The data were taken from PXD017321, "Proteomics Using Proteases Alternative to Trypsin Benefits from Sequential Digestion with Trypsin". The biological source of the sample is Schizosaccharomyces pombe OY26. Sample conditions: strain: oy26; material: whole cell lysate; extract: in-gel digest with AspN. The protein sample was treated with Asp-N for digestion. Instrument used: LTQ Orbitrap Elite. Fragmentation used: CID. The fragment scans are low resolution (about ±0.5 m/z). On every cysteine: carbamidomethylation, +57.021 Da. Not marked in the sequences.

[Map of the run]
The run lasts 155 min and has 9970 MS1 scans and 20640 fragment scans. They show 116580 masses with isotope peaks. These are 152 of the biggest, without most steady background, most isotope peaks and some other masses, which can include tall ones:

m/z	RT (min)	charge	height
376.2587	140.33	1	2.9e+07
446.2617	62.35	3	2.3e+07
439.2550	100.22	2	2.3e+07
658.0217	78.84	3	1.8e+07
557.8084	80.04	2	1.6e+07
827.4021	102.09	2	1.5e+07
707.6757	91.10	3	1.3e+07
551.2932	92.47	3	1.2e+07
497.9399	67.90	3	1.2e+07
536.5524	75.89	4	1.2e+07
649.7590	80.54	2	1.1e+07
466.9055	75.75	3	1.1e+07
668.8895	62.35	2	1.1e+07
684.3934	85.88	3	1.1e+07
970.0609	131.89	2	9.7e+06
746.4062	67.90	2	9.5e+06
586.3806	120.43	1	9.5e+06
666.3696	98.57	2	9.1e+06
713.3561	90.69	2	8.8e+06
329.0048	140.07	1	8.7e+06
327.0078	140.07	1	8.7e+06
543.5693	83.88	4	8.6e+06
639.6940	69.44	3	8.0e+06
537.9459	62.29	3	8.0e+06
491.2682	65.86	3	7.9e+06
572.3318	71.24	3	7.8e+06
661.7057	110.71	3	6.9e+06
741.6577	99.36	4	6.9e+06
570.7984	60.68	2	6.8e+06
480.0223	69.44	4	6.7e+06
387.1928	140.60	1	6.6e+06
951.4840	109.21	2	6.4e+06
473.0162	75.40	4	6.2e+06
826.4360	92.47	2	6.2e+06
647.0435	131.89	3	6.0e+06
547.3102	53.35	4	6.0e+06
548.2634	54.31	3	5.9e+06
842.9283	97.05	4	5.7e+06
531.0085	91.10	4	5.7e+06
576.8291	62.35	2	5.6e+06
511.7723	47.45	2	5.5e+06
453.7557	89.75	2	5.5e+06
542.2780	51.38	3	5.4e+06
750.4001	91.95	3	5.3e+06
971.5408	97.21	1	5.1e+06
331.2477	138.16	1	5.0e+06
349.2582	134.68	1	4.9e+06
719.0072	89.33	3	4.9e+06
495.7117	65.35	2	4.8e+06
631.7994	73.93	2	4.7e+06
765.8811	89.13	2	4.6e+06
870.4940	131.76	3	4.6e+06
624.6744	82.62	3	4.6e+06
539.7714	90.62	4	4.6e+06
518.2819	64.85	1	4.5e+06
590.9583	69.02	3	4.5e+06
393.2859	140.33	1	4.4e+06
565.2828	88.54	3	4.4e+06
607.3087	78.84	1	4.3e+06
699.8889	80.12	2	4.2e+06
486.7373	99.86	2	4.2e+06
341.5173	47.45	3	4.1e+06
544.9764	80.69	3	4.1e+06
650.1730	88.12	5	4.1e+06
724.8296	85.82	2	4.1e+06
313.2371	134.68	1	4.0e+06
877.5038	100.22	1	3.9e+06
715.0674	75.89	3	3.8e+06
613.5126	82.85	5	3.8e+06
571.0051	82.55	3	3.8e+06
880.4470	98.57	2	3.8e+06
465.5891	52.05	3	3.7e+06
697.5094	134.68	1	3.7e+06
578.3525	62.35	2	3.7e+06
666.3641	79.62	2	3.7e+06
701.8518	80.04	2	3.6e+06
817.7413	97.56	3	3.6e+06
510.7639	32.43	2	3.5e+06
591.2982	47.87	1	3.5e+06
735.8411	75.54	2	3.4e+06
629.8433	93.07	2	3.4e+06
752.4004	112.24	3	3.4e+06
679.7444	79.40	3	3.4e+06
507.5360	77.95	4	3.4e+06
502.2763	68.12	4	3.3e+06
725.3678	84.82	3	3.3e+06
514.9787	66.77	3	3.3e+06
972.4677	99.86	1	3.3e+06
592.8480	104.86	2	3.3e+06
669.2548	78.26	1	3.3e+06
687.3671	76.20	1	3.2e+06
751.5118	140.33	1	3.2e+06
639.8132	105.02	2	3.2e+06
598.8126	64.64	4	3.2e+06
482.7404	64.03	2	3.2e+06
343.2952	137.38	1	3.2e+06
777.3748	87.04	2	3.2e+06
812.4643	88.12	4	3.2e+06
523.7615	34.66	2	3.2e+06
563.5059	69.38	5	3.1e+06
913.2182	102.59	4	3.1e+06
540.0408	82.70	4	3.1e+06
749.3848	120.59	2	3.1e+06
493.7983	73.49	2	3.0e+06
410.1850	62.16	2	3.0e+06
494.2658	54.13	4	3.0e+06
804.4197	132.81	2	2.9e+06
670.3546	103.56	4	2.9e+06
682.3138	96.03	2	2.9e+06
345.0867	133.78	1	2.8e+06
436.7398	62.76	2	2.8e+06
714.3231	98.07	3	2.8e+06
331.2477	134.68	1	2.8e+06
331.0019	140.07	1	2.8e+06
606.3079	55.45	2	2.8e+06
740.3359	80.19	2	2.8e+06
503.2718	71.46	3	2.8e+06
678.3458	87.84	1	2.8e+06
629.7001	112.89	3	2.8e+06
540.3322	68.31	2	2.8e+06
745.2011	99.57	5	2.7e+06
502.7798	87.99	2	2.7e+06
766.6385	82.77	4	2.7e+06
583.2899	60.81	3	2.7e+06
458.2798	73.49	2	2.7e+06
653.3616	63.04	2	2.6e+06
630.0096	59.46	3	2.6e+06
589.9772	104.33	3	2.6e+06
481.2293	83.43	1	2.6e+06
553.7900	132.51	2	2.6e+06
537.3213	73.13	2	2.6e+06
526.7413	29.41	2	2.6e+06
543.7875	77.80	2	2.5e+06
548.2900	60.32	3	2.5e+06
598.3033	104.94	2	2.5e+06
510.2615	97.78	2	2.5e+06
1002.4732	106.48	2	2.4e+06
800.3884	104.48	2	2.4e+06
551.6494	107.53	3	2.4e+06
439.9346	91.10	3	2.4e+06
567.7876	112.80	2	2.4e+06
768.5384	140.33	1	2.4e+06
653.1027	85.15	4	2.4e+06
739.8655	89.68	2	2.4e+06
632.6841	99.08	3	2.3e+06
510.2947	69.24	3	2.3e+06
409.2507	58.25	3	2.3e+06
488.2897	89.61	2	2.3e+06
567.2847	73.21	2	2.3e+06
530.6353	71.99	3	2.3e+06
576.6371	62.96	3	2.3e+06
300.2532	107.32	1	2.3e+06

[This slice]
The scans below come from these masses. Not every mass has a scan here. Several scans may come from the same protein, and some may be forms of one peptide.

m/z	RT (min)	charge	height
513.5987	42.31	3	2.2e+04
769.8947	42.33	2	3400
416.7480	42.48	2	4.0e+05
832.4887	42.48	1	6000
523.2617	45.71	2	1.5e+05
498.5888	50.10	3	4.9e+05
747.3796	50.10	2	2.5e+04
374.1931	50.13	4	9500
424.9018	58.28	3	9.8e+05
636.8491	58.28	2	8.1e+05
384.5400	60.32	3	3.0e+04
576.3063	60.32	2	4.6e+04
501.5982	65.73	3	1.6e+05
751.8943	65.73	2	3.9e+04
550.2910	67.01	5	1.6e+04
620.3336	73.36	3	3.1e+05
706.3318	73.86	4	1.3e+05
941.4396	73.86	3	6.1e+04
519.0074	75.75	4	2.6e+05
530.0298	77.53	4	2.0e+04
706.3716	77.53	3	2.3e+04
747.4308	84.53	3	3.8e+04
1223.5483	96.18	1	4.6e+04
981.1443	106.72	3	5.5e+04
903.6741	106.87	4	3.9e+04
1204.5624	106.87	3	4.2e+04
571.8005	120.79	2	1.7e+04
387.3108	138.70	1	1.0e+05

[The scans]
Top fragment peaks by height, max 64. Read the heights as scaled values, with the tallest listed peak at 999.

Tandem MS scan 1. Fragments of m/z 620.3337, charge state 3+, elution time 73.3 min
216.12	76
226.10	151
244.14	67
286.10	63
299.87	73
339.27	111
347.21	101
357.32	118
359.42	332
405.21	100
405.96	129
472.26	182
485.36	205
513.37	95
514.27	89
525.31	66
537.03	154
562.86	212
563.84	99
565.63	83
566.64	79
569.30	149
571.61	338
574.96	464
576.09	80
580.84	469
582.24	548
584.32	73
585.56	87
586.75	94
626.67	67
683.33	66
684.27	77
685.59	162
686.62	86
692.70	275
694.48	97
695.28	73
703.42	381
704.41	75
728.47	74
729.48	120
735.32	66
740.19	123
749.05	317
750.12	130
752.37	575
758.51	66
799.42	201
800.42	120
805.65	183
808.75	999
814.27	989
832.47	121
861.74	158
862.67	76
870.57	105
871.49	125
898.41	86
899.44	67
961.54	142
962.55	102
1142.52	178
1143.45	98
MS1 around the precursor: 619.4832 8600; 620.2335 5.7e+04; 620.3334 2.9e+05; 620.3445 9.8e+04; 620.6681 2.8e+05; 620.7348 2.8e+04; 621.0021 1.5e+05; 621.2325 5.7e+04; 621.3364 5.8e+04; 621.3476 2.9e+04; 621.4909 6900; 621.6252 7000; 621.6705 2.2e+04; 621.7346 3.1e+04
Labelled peaks:
y6^2: 359.42
y7 +D: 832.47
y8 +E: 961.54
y12^2: 694.48
y13^2 +D: 752.37
y14^2 +L: 808.75
b2 +DK: 244.14
b3 +L: 357.32
b4 +D: 472.26
b6 +QQ: 728.47
b7 +A: 799.42
b8 +V: 898.41
b10 +ED: 1142.52
b10^2: 571.61
b14^2: 814.27
b15^2 +I: 870.57
b15^3: 580.84
y12-H2O^2: 685.59
b2-H2O: 226.10
b3-H2O: 339.27
b10-H2O^2: 562.86
a2: 216.12
y15^3 or b5-H2O: 582.24
b7 iso1: 800.42
y8 iso1: 962.55
b10 iso1: 1143.45
Potential peptides:
#1 DKLDQQAVEDLRSKIT (prob. 0.99)
Protein: Iron-sulfur cluster biogenesis chaperone, mitochondrial (ssc1, P22774)

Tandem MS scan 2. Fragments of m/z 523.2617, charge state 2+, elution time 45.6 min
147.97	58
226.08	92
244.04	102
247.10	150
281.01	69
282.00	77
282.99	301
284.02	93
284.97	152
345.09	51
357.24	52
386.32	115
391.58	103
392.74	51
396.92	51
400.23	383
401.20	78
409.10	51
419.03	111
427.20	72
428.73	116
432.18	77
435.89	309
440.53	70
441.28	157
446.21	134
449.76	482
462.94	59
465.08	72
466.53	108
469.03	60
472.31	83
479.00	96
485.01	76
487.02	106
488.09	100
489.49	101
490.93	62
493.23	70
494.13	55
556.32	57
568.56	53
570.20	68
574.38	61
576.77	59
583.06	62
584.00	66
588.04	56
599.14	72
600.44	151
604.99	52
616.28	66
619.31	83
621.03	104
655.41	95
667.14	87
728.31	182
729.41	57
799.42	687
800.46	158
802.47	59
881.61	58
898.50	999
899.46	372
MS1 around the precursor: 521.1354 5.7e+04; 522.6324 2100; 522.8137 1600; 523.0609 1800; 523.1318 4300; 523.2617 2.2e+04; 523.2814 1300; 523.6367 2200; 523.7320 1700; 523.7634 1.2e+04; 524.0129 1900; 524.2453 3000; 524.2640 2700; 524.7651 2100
Relative to scan 1, the neutral mass is about 813.47 Da lighter. Shared peaks include that scan's b2, b3, b4, b6, b7 and b8. Shifted by that mass: scan 1's y8 to 147.97 (y1 here).
Labelled peaks:
y1 +E: 147.97
y2 +V: 247.10
y4 +QA: 446.21
y5 +Q: 574.38
y7 +LD: 802.47
b2 +DK: 244.04
b3 +L: 357.24
b4 +D: 472.31
b6 +QQ: 728.31
b7 +A: 799.42
b7^2: 400.23
b8 +V: 898.50
b8^2: 449.76
y5-H2O: 556.32
b2-H2O: 226.08
b6 iso1: 729.41
b7 iso1: 800.46
b8 iso1: 899.46
Potential peptides:
#1 DKLDQQAVE (prob. 0.99)
Protein: Iron-sulfur cluster biogenesis chaperone, mitochondrial (ssc1, P22774)

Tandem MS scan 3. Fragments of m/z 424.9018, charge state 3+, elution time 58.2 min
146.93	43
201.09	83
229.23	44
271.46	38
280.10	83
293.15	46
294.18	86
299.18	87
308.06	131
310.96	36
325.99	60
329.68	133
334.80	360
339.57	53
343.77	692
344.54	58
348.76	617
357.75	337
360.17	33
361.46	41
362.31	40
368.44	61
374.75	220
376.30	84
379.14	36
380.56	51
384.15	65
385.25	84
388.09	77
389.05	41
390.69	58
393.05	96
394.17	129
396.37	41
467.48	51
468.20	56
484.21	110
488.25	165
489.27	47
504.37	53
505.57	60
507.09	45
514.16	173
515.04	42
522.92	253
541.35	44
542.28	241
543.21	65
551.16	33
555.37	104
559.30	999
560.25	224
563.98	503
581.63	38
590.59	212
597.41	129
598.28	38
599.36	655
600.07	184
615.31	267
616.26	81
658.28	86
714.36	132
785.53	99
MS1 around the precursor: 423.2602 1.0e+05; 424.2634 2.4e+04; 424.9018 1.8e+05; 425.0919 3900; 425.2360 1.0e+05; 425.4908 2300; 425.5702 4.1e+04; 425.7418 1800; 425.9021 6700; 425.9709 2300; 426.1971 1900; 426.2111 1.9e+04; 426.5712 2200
Labelled peaks:
y4: 360.17
y5 +K: 488.25
y6 +A: 559.30
y6^2: 280.10
y7 +V: 658.28
y7^2: 329.68
y10^2 +RET: 522.92
b2 +DL: 229.23
b3 +R: 385.25
b4 +E: 514.16
b5 +T: 615.31
b5^2: 308.06
b6 +V: 714.36
b6^2: 357.75
b7 +A: 785.53
b7^2: 393.05
b10^2 +KVN: 563.98
b10^3: 376.30
b11^2 +A: 599.36
y6-NH3: 542.28
a2: 201.09
b6-H2O^2 or y10^3: 348.76
y5 iso1: 489.27
b4 iso1: 515.04
y6-NH3 iso1: 543.21
y6 iso1: 560.25
b5 iso1: 616.26
Potential peptides:
#1 DLRETVAKVNAG (prob. 0.99)
Protein: Iron-sulfur cluster biogenesis chaperone, mitochondrial (ssc1, P22774)

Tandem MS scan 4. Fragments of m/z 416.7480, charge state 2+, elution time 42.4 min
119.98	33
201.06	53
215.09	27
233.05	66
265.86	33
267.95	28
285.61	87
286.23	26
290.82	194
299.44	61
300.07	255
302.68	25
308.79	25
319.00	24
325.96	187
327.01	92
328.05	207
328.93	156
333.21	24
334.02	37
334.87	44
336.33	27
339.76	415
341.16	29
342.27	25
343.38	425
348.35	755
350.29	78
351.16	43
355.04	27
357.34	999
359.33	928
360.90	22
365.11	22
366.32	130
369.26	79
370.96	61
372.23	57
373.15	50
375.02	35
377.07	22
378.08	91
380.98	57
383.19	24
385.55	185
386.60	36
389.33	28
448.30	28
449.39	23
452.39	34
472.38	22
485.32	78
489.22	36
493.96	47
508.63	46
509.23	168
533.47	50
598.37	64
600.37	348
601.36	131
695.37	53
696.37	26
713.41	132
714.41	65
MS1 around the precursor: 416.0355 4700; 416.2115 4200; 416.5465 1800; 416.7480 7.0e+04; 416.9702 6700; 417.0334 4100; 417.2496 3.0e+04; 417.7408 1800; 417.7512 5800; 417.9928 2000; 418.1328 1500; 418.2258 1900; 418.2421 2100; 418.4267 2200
Labelled peaks:
y1 +T: 119.98
y2 +I: 233.05
y4 +SK: 448.30
y6^2 +LR: 359.33
b4: 472.38
b5 +K: 600.37
b6 +I: 713.41
b6-H2O: 695.37
a2: 201.06
a3 or b6^2: 357.34
b5 iso1: 601.36
b6 iso1: 714.41
Potential peptides:
#1 DLRSKIT (prob. 0.98)
Protein: Iron-sulfur cluster biogenesis chaperone, mitochondrial (ssc1, P22774)

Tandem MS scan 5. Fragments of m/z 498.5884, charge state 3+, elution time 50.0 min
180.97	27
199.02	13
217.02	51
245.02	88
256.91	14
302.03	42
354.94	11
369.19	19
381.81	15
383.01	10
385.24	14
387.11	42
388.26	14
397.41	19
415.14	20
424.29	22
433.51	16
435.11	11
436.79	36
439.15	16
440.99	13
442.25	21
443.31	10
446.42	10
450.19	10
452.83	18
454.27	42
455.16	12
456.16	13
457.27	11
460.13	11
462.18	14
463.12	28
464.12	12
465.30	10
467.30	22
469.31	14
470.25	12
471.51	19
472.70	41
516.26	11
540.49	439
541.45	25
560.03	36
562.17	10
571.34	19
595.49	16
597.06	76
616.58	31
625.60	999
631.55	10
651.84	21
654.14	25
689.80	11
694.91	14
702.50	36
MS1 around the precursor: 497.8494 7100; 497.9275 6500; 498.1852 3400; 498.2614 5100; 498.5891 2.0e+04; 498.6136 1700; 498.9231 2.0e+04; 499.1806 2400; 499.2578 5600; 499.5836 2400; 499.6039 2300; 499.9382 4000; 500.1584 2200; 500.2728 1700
Labelled peaks:
y9^2: 540.49
y10^2 +I: 597.06
y11^2 +G: 625.60
b2 +DE: 245.02
b3 +G: 302.03
b4 +I: 415.14
b8^2: 424.29
a2: 217.02
Potential peptides:
#1 DEGITSEDMKKKI (prob. 0.99)
Protein: Iron-sulfur cluster biogenesis chaperone, mitochondrial (ssc1, P22774)

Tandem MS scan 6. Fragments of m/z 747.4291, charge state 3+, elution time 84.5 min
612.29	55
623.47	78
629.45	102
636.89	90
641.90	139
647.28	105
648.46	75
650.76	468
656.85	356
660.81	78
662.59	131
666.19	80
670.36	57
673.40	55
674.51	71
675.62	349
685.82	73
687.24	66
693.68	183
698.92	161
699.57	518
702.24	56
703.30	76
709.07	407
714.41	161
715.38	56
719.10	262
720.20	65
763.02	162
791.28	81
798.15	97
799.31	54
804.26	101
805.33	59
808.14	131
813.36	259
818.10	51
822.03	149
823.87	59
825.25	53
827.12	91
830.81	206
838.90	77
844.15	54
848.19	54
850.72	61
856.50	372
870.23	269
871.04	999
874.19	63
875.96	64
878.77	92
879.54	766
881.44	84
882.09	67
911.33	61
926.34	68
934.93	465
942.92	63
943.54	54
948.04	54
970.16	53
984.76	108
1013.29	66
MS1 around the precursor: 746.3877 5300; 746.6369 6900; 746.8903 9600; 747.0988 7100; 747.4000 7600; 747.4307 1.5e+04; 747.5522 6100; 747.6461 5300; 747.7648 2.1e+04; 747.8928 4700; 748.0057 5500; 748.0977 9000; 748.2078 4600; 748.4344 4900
Labelled peaks:
b11^2: 662.59
b12^2 +L: 719.10
b14^2 +ST: 813.36
b16^2 +DK: 934.93
b18^3 +VG: 675.62
Potential peptides:
#1 DVVYRPRLNPILSTDKVGVV (prob. 0.90)
Protein: Protein pim1 (pim1, P28745)

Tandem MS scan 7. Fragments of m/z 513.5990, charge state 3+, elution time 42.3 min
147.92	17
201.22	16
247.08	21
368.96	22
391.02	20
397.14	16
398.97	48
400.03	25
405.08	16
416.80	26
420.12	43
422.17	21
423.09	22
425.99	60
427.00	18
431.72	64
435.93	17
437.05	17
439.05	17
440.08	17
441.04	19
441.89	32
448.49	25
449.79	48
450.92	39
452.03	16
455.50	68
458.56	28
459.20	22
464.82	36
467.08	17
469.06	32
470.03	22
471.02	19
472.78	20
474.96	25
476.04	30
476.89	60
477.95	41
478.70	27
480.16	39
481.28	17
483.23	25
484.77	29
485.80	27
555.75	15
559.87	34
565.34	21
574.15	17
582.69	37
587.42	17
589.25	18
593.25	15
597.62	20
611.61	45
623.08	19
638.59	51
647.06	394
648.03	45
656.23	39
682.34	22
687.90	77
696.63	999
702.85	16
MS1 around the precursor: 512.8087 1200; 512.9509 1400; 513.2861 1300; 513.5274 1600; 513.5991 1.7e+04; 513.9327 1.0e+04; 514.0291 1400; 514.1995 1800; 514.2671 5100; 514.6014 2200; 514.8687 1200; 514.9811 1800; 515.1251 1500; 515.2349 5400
Relative to scan 2, the neutral mass is about 493.27 Da heavier. Recurring here: that scan's y2. Moved by the same mass, divided by the ion's charge: that scan's b7^2 to 647.06 (b11^2 here), b8^2 to 696.63 (b12^2 here).
Labelled peaks:
y2 +VE: 247.08
b11^2: 647.06
b12^2 +V: 696.63
Potential peptides:
#1 DIHKDKLDQQAVE (prob. 0.99)
Protein: Iron-sulfur cluster biogenesis chaperone, mitochondrial (ssc1, P22774)

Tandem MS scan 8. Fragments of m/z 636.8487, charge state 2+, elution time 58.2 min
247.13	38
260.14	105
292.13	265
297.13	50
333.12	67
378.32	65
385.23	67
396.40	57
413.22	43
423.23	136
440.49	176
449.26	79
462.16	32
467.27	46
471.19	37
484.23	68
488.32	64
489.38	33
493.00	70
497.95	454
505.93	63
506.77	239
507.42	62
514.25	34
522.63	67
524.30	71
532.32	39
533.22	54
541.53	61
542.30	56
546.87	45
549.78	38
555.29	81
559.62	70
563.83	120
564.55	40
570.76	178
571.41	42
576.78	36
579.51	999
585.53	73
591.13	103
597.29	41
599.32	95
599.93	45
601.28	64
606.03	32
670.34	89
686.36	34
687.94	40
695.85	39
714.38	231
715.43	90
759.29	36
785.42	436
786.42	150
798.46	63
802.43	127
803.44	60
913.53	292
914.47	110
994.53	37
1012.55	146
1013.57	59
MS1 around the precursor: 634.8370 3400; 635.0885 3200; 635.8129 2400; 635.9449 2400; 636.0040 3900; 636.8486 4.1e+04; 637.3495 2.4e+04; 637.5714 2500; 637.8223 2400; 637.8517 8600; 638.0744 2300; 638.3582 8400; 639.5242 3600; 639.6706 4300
Same neutral mass as scan 3, at another charge and at about the same time. Recurring here: that scan's b3, b4, b6, b7, b10^2, b11^2 and y5.
Labelled peaks:
y5: 488.32
y11^2: 579.51
b3 +DLR: 385.23
b4 +E: 514.25
b6 +TV: 714.38
b7 +A: 785.42
b8 +K: 913.53
b9 +V: 1012.55
b9^2: 506.77
b10^2 +N: 563.83
b11^2 +A: 599.32
b5-H2O: 597.29
b9-H2O: 994.53
b9-H2O^2: 497.95
a6: 686.36
b6 iso1: 715.43
b7 iso1: 786.42
b8 iso1: 914.47
b9 iso1: 1013.57
Potential peptides:
#1 DLRETVAKVNAG (prob. 0.99)
Protein: Iron-sulfur cluster biogenesis chaperone, mitochondrial (ssc1, P22774)

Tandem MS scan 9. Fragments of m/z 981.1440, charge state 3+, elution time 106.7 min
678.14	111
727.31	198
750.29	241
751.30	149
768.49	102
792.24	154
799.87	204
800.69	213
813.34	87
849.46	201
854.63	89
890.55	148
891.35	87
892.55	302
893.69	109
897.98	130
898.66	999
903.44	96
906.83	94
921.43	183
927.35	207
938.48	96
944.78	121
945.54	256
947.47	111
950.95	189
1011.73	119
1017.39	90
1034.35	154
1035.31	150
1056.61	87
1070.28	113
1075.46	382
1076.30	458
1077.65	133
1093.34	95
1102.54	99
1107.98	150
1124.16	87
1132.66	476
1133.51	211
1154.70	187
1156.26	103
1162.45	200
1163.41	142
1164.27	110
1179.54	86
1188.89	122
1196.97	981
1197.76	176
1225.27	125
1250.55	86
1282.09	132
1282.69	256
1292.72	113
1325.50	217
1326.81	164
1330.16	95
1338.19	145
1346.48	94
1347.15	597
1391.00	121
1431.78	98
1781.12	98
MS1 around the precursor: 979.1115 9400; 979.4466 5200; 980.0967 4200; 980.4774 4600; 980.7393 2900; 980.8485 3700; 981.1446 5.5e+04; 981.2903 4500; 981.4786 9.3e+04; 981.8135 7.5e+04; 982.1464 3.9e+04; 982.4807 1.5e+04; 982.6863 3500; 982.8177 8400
Labelled peaks:
y7: 678.14
y8 +N: 792.24
y10 +NQ: 1034.35
y11 +K: 1162.45
y12 +Y: 1325.50
y20^2: 1107.98
y23^2 +QQL: 1292.72
b6: 727.31
b10: 1154.70
b15^2: 890.55
b17^2 +KN: 1011.73
b18^2 +Q: 1075.46
b19^2 +N: 1132.66
b20^2 +Q: 1196.97
b21^2 +G: 1225.27
b22^2 +N: 1282.09
b23^2 +E: 1347.15
b13-H2O^2: 750.29
b14-H2O^2: 799.87
b16-H2O^2: 945.54
b8 or b24^3: 927.35
y11 iso1: 1163.41
Potential peptides:
#1 DEIQQLSLKVFESVYKNQNQGNESSG (prob. 0.99)
Protein: Iron-sulfur cluster biogenesis chaperone, mitochondrial (ssc1, P22774)

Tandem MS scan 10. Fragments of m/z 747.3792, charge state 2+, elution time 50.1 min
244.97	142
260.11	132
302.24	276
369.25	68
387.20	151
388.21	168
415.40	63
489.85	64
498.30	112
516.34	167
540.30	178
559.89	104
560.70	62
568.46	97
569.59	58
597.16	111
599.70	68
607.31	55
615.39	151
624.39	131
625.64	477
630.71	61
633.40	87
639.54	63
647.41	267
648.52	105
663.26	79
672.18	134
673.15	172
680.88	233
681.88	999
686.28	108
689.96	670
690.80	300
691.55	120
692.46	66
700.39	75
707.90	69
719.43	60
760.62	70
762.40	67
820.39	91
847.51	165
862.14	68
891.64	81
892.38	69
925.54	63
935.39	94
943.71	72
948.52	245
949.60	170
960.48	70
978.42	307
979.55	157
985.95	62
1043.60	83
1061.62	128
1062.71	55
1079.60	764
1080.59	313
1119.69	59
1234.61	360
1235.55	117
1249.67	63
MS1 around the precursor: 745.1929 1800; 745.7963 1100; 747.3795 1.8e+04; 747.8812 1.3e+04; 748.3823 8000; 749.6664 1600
The same neutral mass as scan 5, in a different charge state and at about the same time. Recurring here: that scan's b2, b3, y9^2, y10^2 and y11^2.
Labelled peaks:
y2 +KI: 260.11
y3 +K: 388.21
y5 +MK: 647.41
y6 +D: 762.40
y7 +E: 891.64
y8^2 +S: 489.85
y9 +T: 1079.60
y9^2: 540.30
y10^2 +I: 597.16
y11 +G: 1249.67
y11^2: 625.64
y12^2 +E: 689.96
b2 +DE: 244.97
b3 +G: 302.24
b8: 847.51
b11 +MKK: 1234.61
b12^2 +K: 681.88
y9-H2O: 1061.62
a4: 387.20
b5-H2O or y4-H2O: 498.30
y4 or b5: 516.34
y8 or b9: 978.42
y5 iso1: 648.52
y9-H2O iso1: 1062.71
y9 iso1: 1080.59
b11 iso1: 1235.55
Potential peptides:
#1 DEGITSEDMKKKI (prob. 0.99)
Protein: Iron-sulfur cluster biogenesis chaperone, mitochondrial (ssc1, P22774)

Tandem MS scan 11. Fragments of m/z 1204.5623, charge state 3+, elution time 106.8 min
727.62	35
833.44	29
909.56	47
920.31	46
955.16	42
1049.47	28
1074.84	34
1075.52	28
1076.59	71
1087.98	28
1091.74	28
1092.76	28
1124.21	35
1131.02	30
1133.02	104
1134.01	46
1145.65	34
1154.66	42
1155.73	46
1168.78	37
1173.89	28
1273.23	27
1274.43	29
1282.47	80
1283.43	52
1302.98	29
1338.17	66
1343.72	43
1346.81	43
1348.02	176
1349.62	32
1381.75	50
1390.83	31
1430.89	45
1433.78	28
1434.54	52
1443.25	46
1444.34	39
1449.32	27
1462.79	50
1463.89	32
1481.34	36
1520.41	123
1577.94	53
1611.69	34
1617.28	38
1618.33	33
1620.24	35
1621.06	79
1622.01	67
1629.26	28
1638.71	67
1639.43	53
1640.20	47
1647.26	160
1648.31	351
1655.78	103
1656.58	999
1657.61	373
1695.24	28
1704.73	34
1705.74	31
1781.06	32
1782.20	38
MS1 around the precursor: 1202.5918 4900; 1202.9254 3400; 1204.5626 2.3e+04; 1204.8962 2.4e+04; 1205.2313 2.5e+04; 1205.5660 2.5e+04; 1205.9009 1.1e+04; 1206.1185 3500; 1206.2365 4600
Against scan 9, this peptide measures about 670.25 Da heavier. The peaks in common include that scan's b10, b18^2, b19^2 and b23^2. Moved by the same mass, divided by the ion's charge: scan 9's y10 to 1704.73 (y17 here), y20^2 to 1443.25 (y27^2 here).
Labelled peaks:
y9: 833.44
y10 +S: 920.31
y11 +E: 1049.47
y17: 1704.73
y27^2: 1443.25
b10: 1154.66
b12 +FE: 1430.89
b18^2: 1075.52
b19^2 +N: 1133.02
b23^2: 1346.81
b25^2 +SS: 1433.78
b29^2: 1620.24
b30^2 +A: 1655.78
b8-H2O: 909.56
b30-NH3^2 or b30-H2O^2: 1647.26
y17 iso1: 1705.74
Potential peptides:
#1 DEIQQLSLKVFESVYKNQNQGNESSGDNSAPEG (prob. 0.90)
Protein: Iron-sulfur cluster biogenesis chaperone, mitochondrial (ssc1, P22774)

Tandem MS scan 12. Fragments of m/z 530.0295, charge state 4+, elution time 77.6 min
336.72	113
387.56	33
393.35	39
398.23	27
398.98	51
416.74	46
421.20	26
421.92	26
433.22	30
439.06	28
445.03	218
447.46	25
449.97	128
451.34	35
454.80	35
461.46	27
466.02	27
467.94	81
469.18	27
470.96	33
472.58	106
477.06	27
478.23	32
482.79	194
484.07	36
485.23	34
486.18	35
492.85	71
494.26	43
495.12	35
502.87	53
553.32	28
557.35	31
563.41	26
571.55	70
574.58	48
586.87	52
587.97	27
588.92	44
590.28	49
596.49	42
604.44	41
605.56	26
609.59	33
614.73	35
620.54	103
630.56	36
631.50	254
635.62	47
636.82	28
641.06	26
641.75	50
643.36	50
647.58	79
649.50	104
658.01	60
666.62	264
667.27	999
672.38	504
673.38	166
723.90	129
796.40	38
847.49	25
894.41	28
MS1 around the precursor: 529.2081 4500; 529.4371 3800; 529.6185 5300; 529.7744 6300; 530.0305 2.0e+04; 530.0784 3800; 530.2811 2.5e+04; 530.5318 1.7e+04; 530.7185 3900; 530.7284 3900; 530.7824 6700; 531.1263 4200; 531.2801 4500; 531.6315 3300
Labelled peaks:
y6: 672.38
y6^2: 336.72
b11^2: 631.50
b12^2 +A: 667.27
b12^3: 445.03
b13^3 +L: 482.79
y6 iso1: 673.38
Potential peptides:
#1 DDRHQLGIPDNALPETVVK (prob. 0.90)
Protein: Protein pim1 (pim1, P28745)

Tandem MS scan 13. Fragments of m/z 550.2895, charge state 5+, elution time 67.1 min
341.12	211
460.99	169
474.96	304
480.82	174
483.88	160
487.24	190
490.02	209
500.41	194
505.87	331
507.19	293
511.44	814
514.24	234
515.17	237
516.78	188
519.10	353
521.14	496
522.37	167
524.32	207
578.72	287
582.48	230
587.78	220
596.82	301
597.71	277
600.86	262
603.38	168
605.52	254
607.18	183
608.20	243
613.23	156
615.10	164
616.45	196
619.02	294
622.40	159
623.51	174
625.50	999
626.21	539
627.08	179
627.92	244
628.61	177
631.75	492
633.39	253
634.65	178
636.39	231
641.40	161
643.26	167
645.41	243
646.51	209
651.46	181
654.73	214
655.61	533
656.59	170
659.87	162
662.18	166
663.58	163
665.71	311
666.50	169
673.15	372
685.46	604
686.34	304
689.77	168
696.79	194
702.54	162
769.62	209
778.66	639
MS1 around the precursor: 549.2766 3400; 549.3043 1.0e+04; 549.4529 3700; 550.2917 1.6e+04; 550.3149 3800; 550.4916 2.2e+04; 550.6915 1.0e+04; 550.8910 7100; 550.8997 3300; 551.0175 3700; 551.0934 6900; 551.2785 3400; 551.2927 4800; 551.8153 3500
Labelled peaks:
y11^2: 625.50
b4: 514.24
b12^2: 627.92
b13^2 +D: 685.46
b15^2 +EG: 778.66
Potential peptides:
#1 DLRETVAKVNAGDEGITSEDMKKKI (prob. 0.90)
Protein: Iron-sulfur cluster biogenesis chaperone, mitochondrial (ssc1, P22774)

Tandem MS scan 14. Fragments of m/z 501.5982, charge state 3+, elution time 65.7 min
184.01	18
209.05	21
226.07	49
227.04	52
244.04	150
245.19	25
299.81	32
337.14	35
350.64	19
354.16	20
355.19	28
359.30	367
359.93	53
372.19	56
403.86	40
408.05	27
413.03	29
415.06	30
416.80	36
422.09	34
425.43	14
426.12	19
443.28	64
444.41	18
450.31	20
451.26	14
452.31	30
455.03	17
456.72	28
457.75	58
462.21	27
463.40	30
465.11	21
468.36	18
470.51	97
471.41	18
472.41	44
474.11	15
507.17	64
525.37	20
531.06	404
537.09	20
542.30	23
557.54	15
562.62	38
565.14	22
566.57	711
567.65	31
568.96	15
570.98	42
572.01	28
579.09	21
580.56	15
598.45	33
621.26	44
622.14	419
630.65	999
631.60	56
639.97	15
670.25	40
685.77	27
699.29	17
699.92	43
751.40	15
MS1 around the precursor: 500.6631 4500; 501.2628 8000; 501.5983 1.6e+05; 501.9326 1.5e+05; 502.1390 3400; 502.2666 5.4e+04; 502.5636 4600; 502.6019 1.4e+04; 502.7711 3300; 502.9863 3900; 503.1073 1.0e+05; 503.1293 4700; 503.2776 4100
Compared with scan 1, the neutral mass is about 356.21 Da lighter. The peaks in common include scan 1's y6^2. Moved by the same mass, divided by the ion's charge: scan 1's b6 to 372.19 (b3 here), b7 to 443.28 (b4 here), b8 to 542.30 (b5 here), y14^2 to 630.65 (y11^2 here).
Labelled peaks:
y6^2: 359.30
y7^2 +D: 416.80
y9^2 +VE: 531.06
y10^2 +A: 566.57
y11^2 +Q: 630.65
b2 +DQ: 244.04
b3 +Q: 372.19
b4 +A: 443.28
b5 +V: 542.30
b2-H2O: 226.07
b4 iso1: 444.41
Potential peptides:
#1 DQQAVEDLRSKIT (prob. 0.99)
Protein: Iron-sulfur cluster biogenesis chaperone, mitochondrial (ssc1, P22774)

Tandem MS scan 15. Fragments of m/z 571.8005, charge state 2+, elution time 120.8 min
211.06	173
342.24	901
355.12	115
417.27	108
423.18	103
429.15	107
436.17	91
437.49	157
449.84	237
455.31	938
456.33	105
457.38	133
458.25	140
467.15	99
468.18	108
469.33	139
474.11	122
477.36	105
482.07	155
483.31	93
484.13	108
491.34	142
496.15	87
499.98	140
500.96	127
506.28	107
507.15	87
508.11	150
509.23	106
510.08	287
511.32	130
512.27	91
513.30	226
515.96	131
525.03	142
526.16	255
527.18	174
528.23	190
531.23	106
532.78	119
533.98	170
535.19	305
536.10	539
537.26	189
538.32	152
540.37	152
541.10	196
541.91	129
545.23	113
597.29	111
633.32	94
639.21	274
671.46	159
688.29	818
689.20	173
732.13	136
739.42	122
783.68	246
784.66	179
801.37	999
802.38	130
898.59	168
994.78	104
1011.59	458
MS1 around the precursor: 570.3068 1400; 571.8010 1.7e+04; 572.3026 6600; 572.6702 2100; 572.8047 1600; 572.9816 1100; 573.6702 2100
Labelled peaks:
y3 +PLI: 342.24
y4 +L: 455.31
b6: 688.29
b7 +L: 801.37
b9 +PL: 1011.59
b2-H2O: 211.06
y4 iso1: 456.33
b6 iso1: 689.20
b7 iso1: 802.38
Potential peptides:
#1 DLSNEELPLI (prob. 0.90)
Protein: Calcium permeable stress-gated cation channel 1 (SPAC2G11.09, Q09809)

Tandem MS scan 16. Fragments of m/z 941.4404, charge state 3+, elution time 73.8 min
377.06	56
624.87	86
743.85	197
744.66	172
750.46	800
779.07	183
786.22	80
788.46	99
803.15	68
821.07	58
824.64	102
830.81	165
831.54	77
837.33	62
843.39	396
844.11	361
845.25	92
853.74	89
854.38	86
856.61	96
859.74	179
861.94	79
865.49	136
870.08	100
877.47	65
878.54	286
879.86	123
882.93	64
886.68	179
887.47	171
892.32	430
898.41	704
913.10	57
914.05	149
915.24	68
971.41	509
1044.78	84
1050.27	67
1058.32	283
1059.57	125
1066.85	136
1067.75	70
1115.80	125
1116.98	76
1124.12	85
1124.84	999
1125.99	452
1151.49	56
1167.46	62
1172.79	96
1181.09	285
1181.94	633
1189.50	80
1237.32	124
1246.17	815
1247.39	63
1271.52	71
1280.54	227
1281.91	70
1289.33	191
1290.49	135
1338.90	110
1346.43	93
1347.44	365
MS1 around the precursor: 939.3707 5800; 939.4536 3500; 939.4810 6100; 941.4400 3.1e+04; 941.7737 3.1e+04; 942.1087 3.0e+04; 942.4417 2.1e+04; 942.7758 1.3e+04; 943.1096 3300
Labelled peaks:
b13^2: 743.85
b14^2 +A: 779.07
b15^2 +E: 843.39
b19^2: 1066.85
b20^2 +D: 1124.84
b20^3: 750.46
b21^2 +I: 1181.09
b23^2 +ES: 1289.33
b24^2 +N: 1346.43
y23^3 or b23^3: 859.74
Potential peptides:
#1 DMARKEAIENGNRAESVCTDIESNL (prob. 0.90)
Protein: Iron-sulfur cluster biogenesis chaperone, mitochondrial (ssc1, P22774)

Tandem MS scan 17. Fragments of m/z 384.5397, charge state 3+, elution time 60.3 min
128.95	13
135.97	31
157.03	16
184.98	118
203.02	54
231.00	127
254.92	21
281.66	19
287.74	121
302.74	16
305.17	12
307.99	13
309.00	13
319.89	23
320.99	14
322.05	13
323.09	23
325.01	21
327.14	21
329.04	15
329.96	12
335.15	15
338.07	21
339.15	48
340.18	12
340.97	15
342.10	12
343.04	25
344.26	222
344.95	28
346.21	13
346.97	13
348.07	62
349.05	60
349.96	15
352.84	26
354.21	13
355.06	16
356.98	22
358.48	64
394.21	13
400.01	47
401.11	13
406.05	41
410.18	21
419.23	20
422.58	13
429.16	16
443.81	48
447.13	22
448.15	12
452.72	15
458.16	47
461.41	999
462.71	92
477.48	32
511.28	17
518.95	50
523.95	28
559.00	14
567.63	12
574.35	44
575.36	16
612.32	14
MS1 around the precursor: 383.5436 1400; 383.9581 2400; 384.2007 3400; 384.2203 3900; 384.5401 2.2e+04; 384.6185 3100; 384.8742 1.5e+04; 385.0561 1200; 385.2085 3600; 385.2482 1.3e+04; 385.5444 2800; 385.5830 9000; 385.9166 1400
Labelled peaks:
y5: 574.35
y5^2: 287.74
y8^2 +YAL: 461.41
y9^2 +D: 518.95
b2 +DD: 231.00
b4-H2O: 447.13
a2: 203.02
y6^2 or y3-NH3: 344.26
imm(Y): 135.97
y5 iso1: 575.36
Potential peptides:
#1 DDYALGRLTK (prob. 0.99)
Protein: Protein pim1 (pim1, P28745)

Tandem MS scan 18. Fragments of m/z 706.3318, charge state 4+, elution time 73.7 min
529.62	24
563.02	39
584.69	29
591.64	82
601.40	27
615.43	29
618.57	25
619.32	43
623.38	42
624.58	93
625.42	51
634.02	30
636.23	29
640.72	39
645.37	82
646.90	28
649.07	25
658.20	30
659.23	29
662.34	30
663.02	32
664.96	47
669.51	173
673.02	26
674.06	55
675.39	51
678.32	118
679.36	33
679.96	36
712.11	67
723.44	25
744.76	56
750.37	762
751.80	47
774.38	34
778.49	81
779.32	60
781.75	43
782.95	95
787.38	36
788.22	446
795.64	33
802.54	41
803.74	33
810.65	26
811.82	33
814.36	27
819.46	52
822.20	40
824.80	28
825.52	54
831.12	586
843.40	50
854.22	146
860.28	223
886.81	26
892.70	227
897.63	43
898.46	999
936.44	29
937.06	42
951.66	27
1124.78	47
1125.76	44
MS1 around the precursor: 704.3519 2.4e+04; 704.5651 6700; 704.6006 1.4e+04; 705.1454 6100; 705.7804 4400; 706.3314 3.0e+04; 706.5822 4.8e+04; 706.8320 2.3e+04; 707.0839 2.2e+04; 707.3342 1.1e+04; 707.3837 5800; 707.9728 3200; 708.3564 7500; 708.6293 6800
Labelled peaks:
b16^3: 591.64
b18^3 +VC: 678.32
b20^3 +TD: 750.37
b22^3 +IE: 831.12
b8-NH3: 898.46
Potential peptides:
#1 DMARKEAIENGNRAESVCTDIESNL (prob. 0.95)
Protein: Iron-sulfur cluster biogenesis chaperone, mitochondrial (ssc1, P22774)

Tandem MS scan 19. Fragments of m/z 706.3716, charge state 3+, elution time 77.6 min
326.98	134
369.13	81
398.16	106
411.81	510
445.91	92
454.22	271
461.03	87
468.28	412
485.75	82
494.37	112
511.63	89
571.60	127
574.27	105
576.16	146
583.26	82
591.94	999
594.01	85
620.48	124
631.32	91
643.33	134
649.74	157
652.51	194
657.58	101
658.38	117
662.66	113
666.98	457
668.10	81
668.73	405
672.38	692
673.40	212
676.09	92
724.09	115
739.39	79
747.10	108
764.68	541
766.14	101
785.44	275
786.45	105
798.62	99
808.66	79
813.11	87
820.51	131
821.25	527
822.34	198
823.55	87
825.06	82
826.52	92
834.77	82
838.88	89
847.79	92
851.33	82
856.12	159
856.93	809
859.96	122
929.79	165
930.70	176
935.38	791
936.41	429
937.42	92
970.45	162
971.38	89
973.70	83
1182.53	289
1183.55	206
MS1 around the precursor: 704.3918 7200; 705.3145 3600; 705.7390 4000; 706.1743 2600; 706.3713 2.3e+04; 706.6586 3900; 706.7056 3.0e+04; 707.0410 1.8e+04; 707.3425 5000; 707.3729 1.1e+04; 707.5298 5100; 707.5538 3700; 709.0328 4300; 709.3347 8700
The same neutral mass as scan 12, at another charge and at about the same time. Shared peaks include scan 12's b11^2, b12^2 and y6.
Labelled peaks:
y6: 672.38
y7 +L: 785.44
y9 +NA: 970.45
y9^2: 485.75
y11 +PD: 1182.53
y11^2: 591.94
b7^2: 411.81
b8 +I: 935.38
b8^2: 468.28
b10^2 +PD: 574.27
b11^2 +N: 631.32
b12^2 +A: 666.98
b3-H2O: 369.13
y6 iso1: 673.40
y7 iso1: 786.45
y9 iso1: 971.38
y11 iso1: 1183.55
Potential peptides:
#1 DDRHQLGIPDNALPETVVK (prob. 0.99)
Protein: Protein pim1 (pim1, P28745)

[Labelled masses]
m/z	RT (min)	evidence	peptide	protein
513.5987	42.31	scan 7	DIHKDKLDQQAVE	ssc1
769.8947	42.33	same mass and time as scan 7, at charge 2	DIHKDKLDQQAVE	ssc1
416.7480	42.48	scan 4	DLRSKIT	ssc1
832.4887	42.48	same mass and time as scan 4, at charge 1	DLRSKIT	ssc1
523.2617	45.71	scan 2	DKLDQQAVE	ssc1
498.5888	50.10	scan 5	DEGITSEDMKKKI	ssc1
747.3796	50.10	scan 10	DEGITSEDMKKKI	ssc1
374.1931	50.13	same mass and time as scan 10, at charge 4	DEGITSEDMKKKI	ssc1
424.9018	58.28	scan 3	DLRETVAKVNAG	ssc1
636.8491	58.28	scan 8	DLRETVAKVNAG	ssc1
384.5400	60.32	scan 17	DDYALGRLTK	pim1
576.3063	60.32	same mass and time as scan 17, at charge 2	DDYALGRLTK	pim1
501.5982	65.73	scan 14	DQQAVEDLRSKIT	ssc1
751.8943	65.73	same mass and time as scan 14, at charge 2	DQQAVEDLRSKIT	ssc1
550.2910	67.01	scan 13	DLRETVAKVNAGDEGITSEDMKKKI	ssc1
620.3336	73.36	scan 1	DKLDQQAVEDLRSKIT	ssc1
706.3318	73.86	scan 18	DMARKEAIENGNRAESVCTDIESNL	ssc1
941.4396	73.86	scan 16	DMARKEAIENGNRAESVCTDIESNL	ssc1
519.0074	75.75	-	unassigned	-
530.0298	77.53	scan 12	DDRHQLGIPDNALPETVVK	pim1
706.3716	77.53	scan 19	DDRHQLGIPDNALPETVVK	pim1
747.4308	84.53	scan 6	DVVYRPRLNPILSTDKVGVV	pim1
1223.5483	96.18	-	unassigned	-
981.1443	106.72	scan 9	DEIQQLSLKVFESVYKNQNQGNESSG	ssc1
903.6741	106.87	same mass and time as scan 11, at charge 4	DEIQQLSLKVFESVYKNQNQGNESSGDNSAPEG	ssc1
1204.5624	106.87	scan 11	DEIQQLSLKVFESVYKNQNQGNESSGDNSAPEG	ssc1
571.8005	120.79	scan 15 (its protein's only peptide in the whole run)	DLSNEELPLI	SPAC2G11.09 (rests on one peptide)
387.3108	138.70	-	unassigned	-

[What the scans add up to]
- Scans 1, 2, 3, 4, 5, 7, 8, 9, 10, 11, 13, 14, 16 and 18: 11 peptides of Iron-sulfur cluster biogenesis chaperone, mitochondrial (ssc1, P22774). These scans cover residues 569-671 of its 674 residues.
- Scans 6, 12, 17 and 19: 3 peptides of Protein pim1 (pim1, P28745). These scans cover residues 92-111, 136-145 and 363-381 of its 539 residues.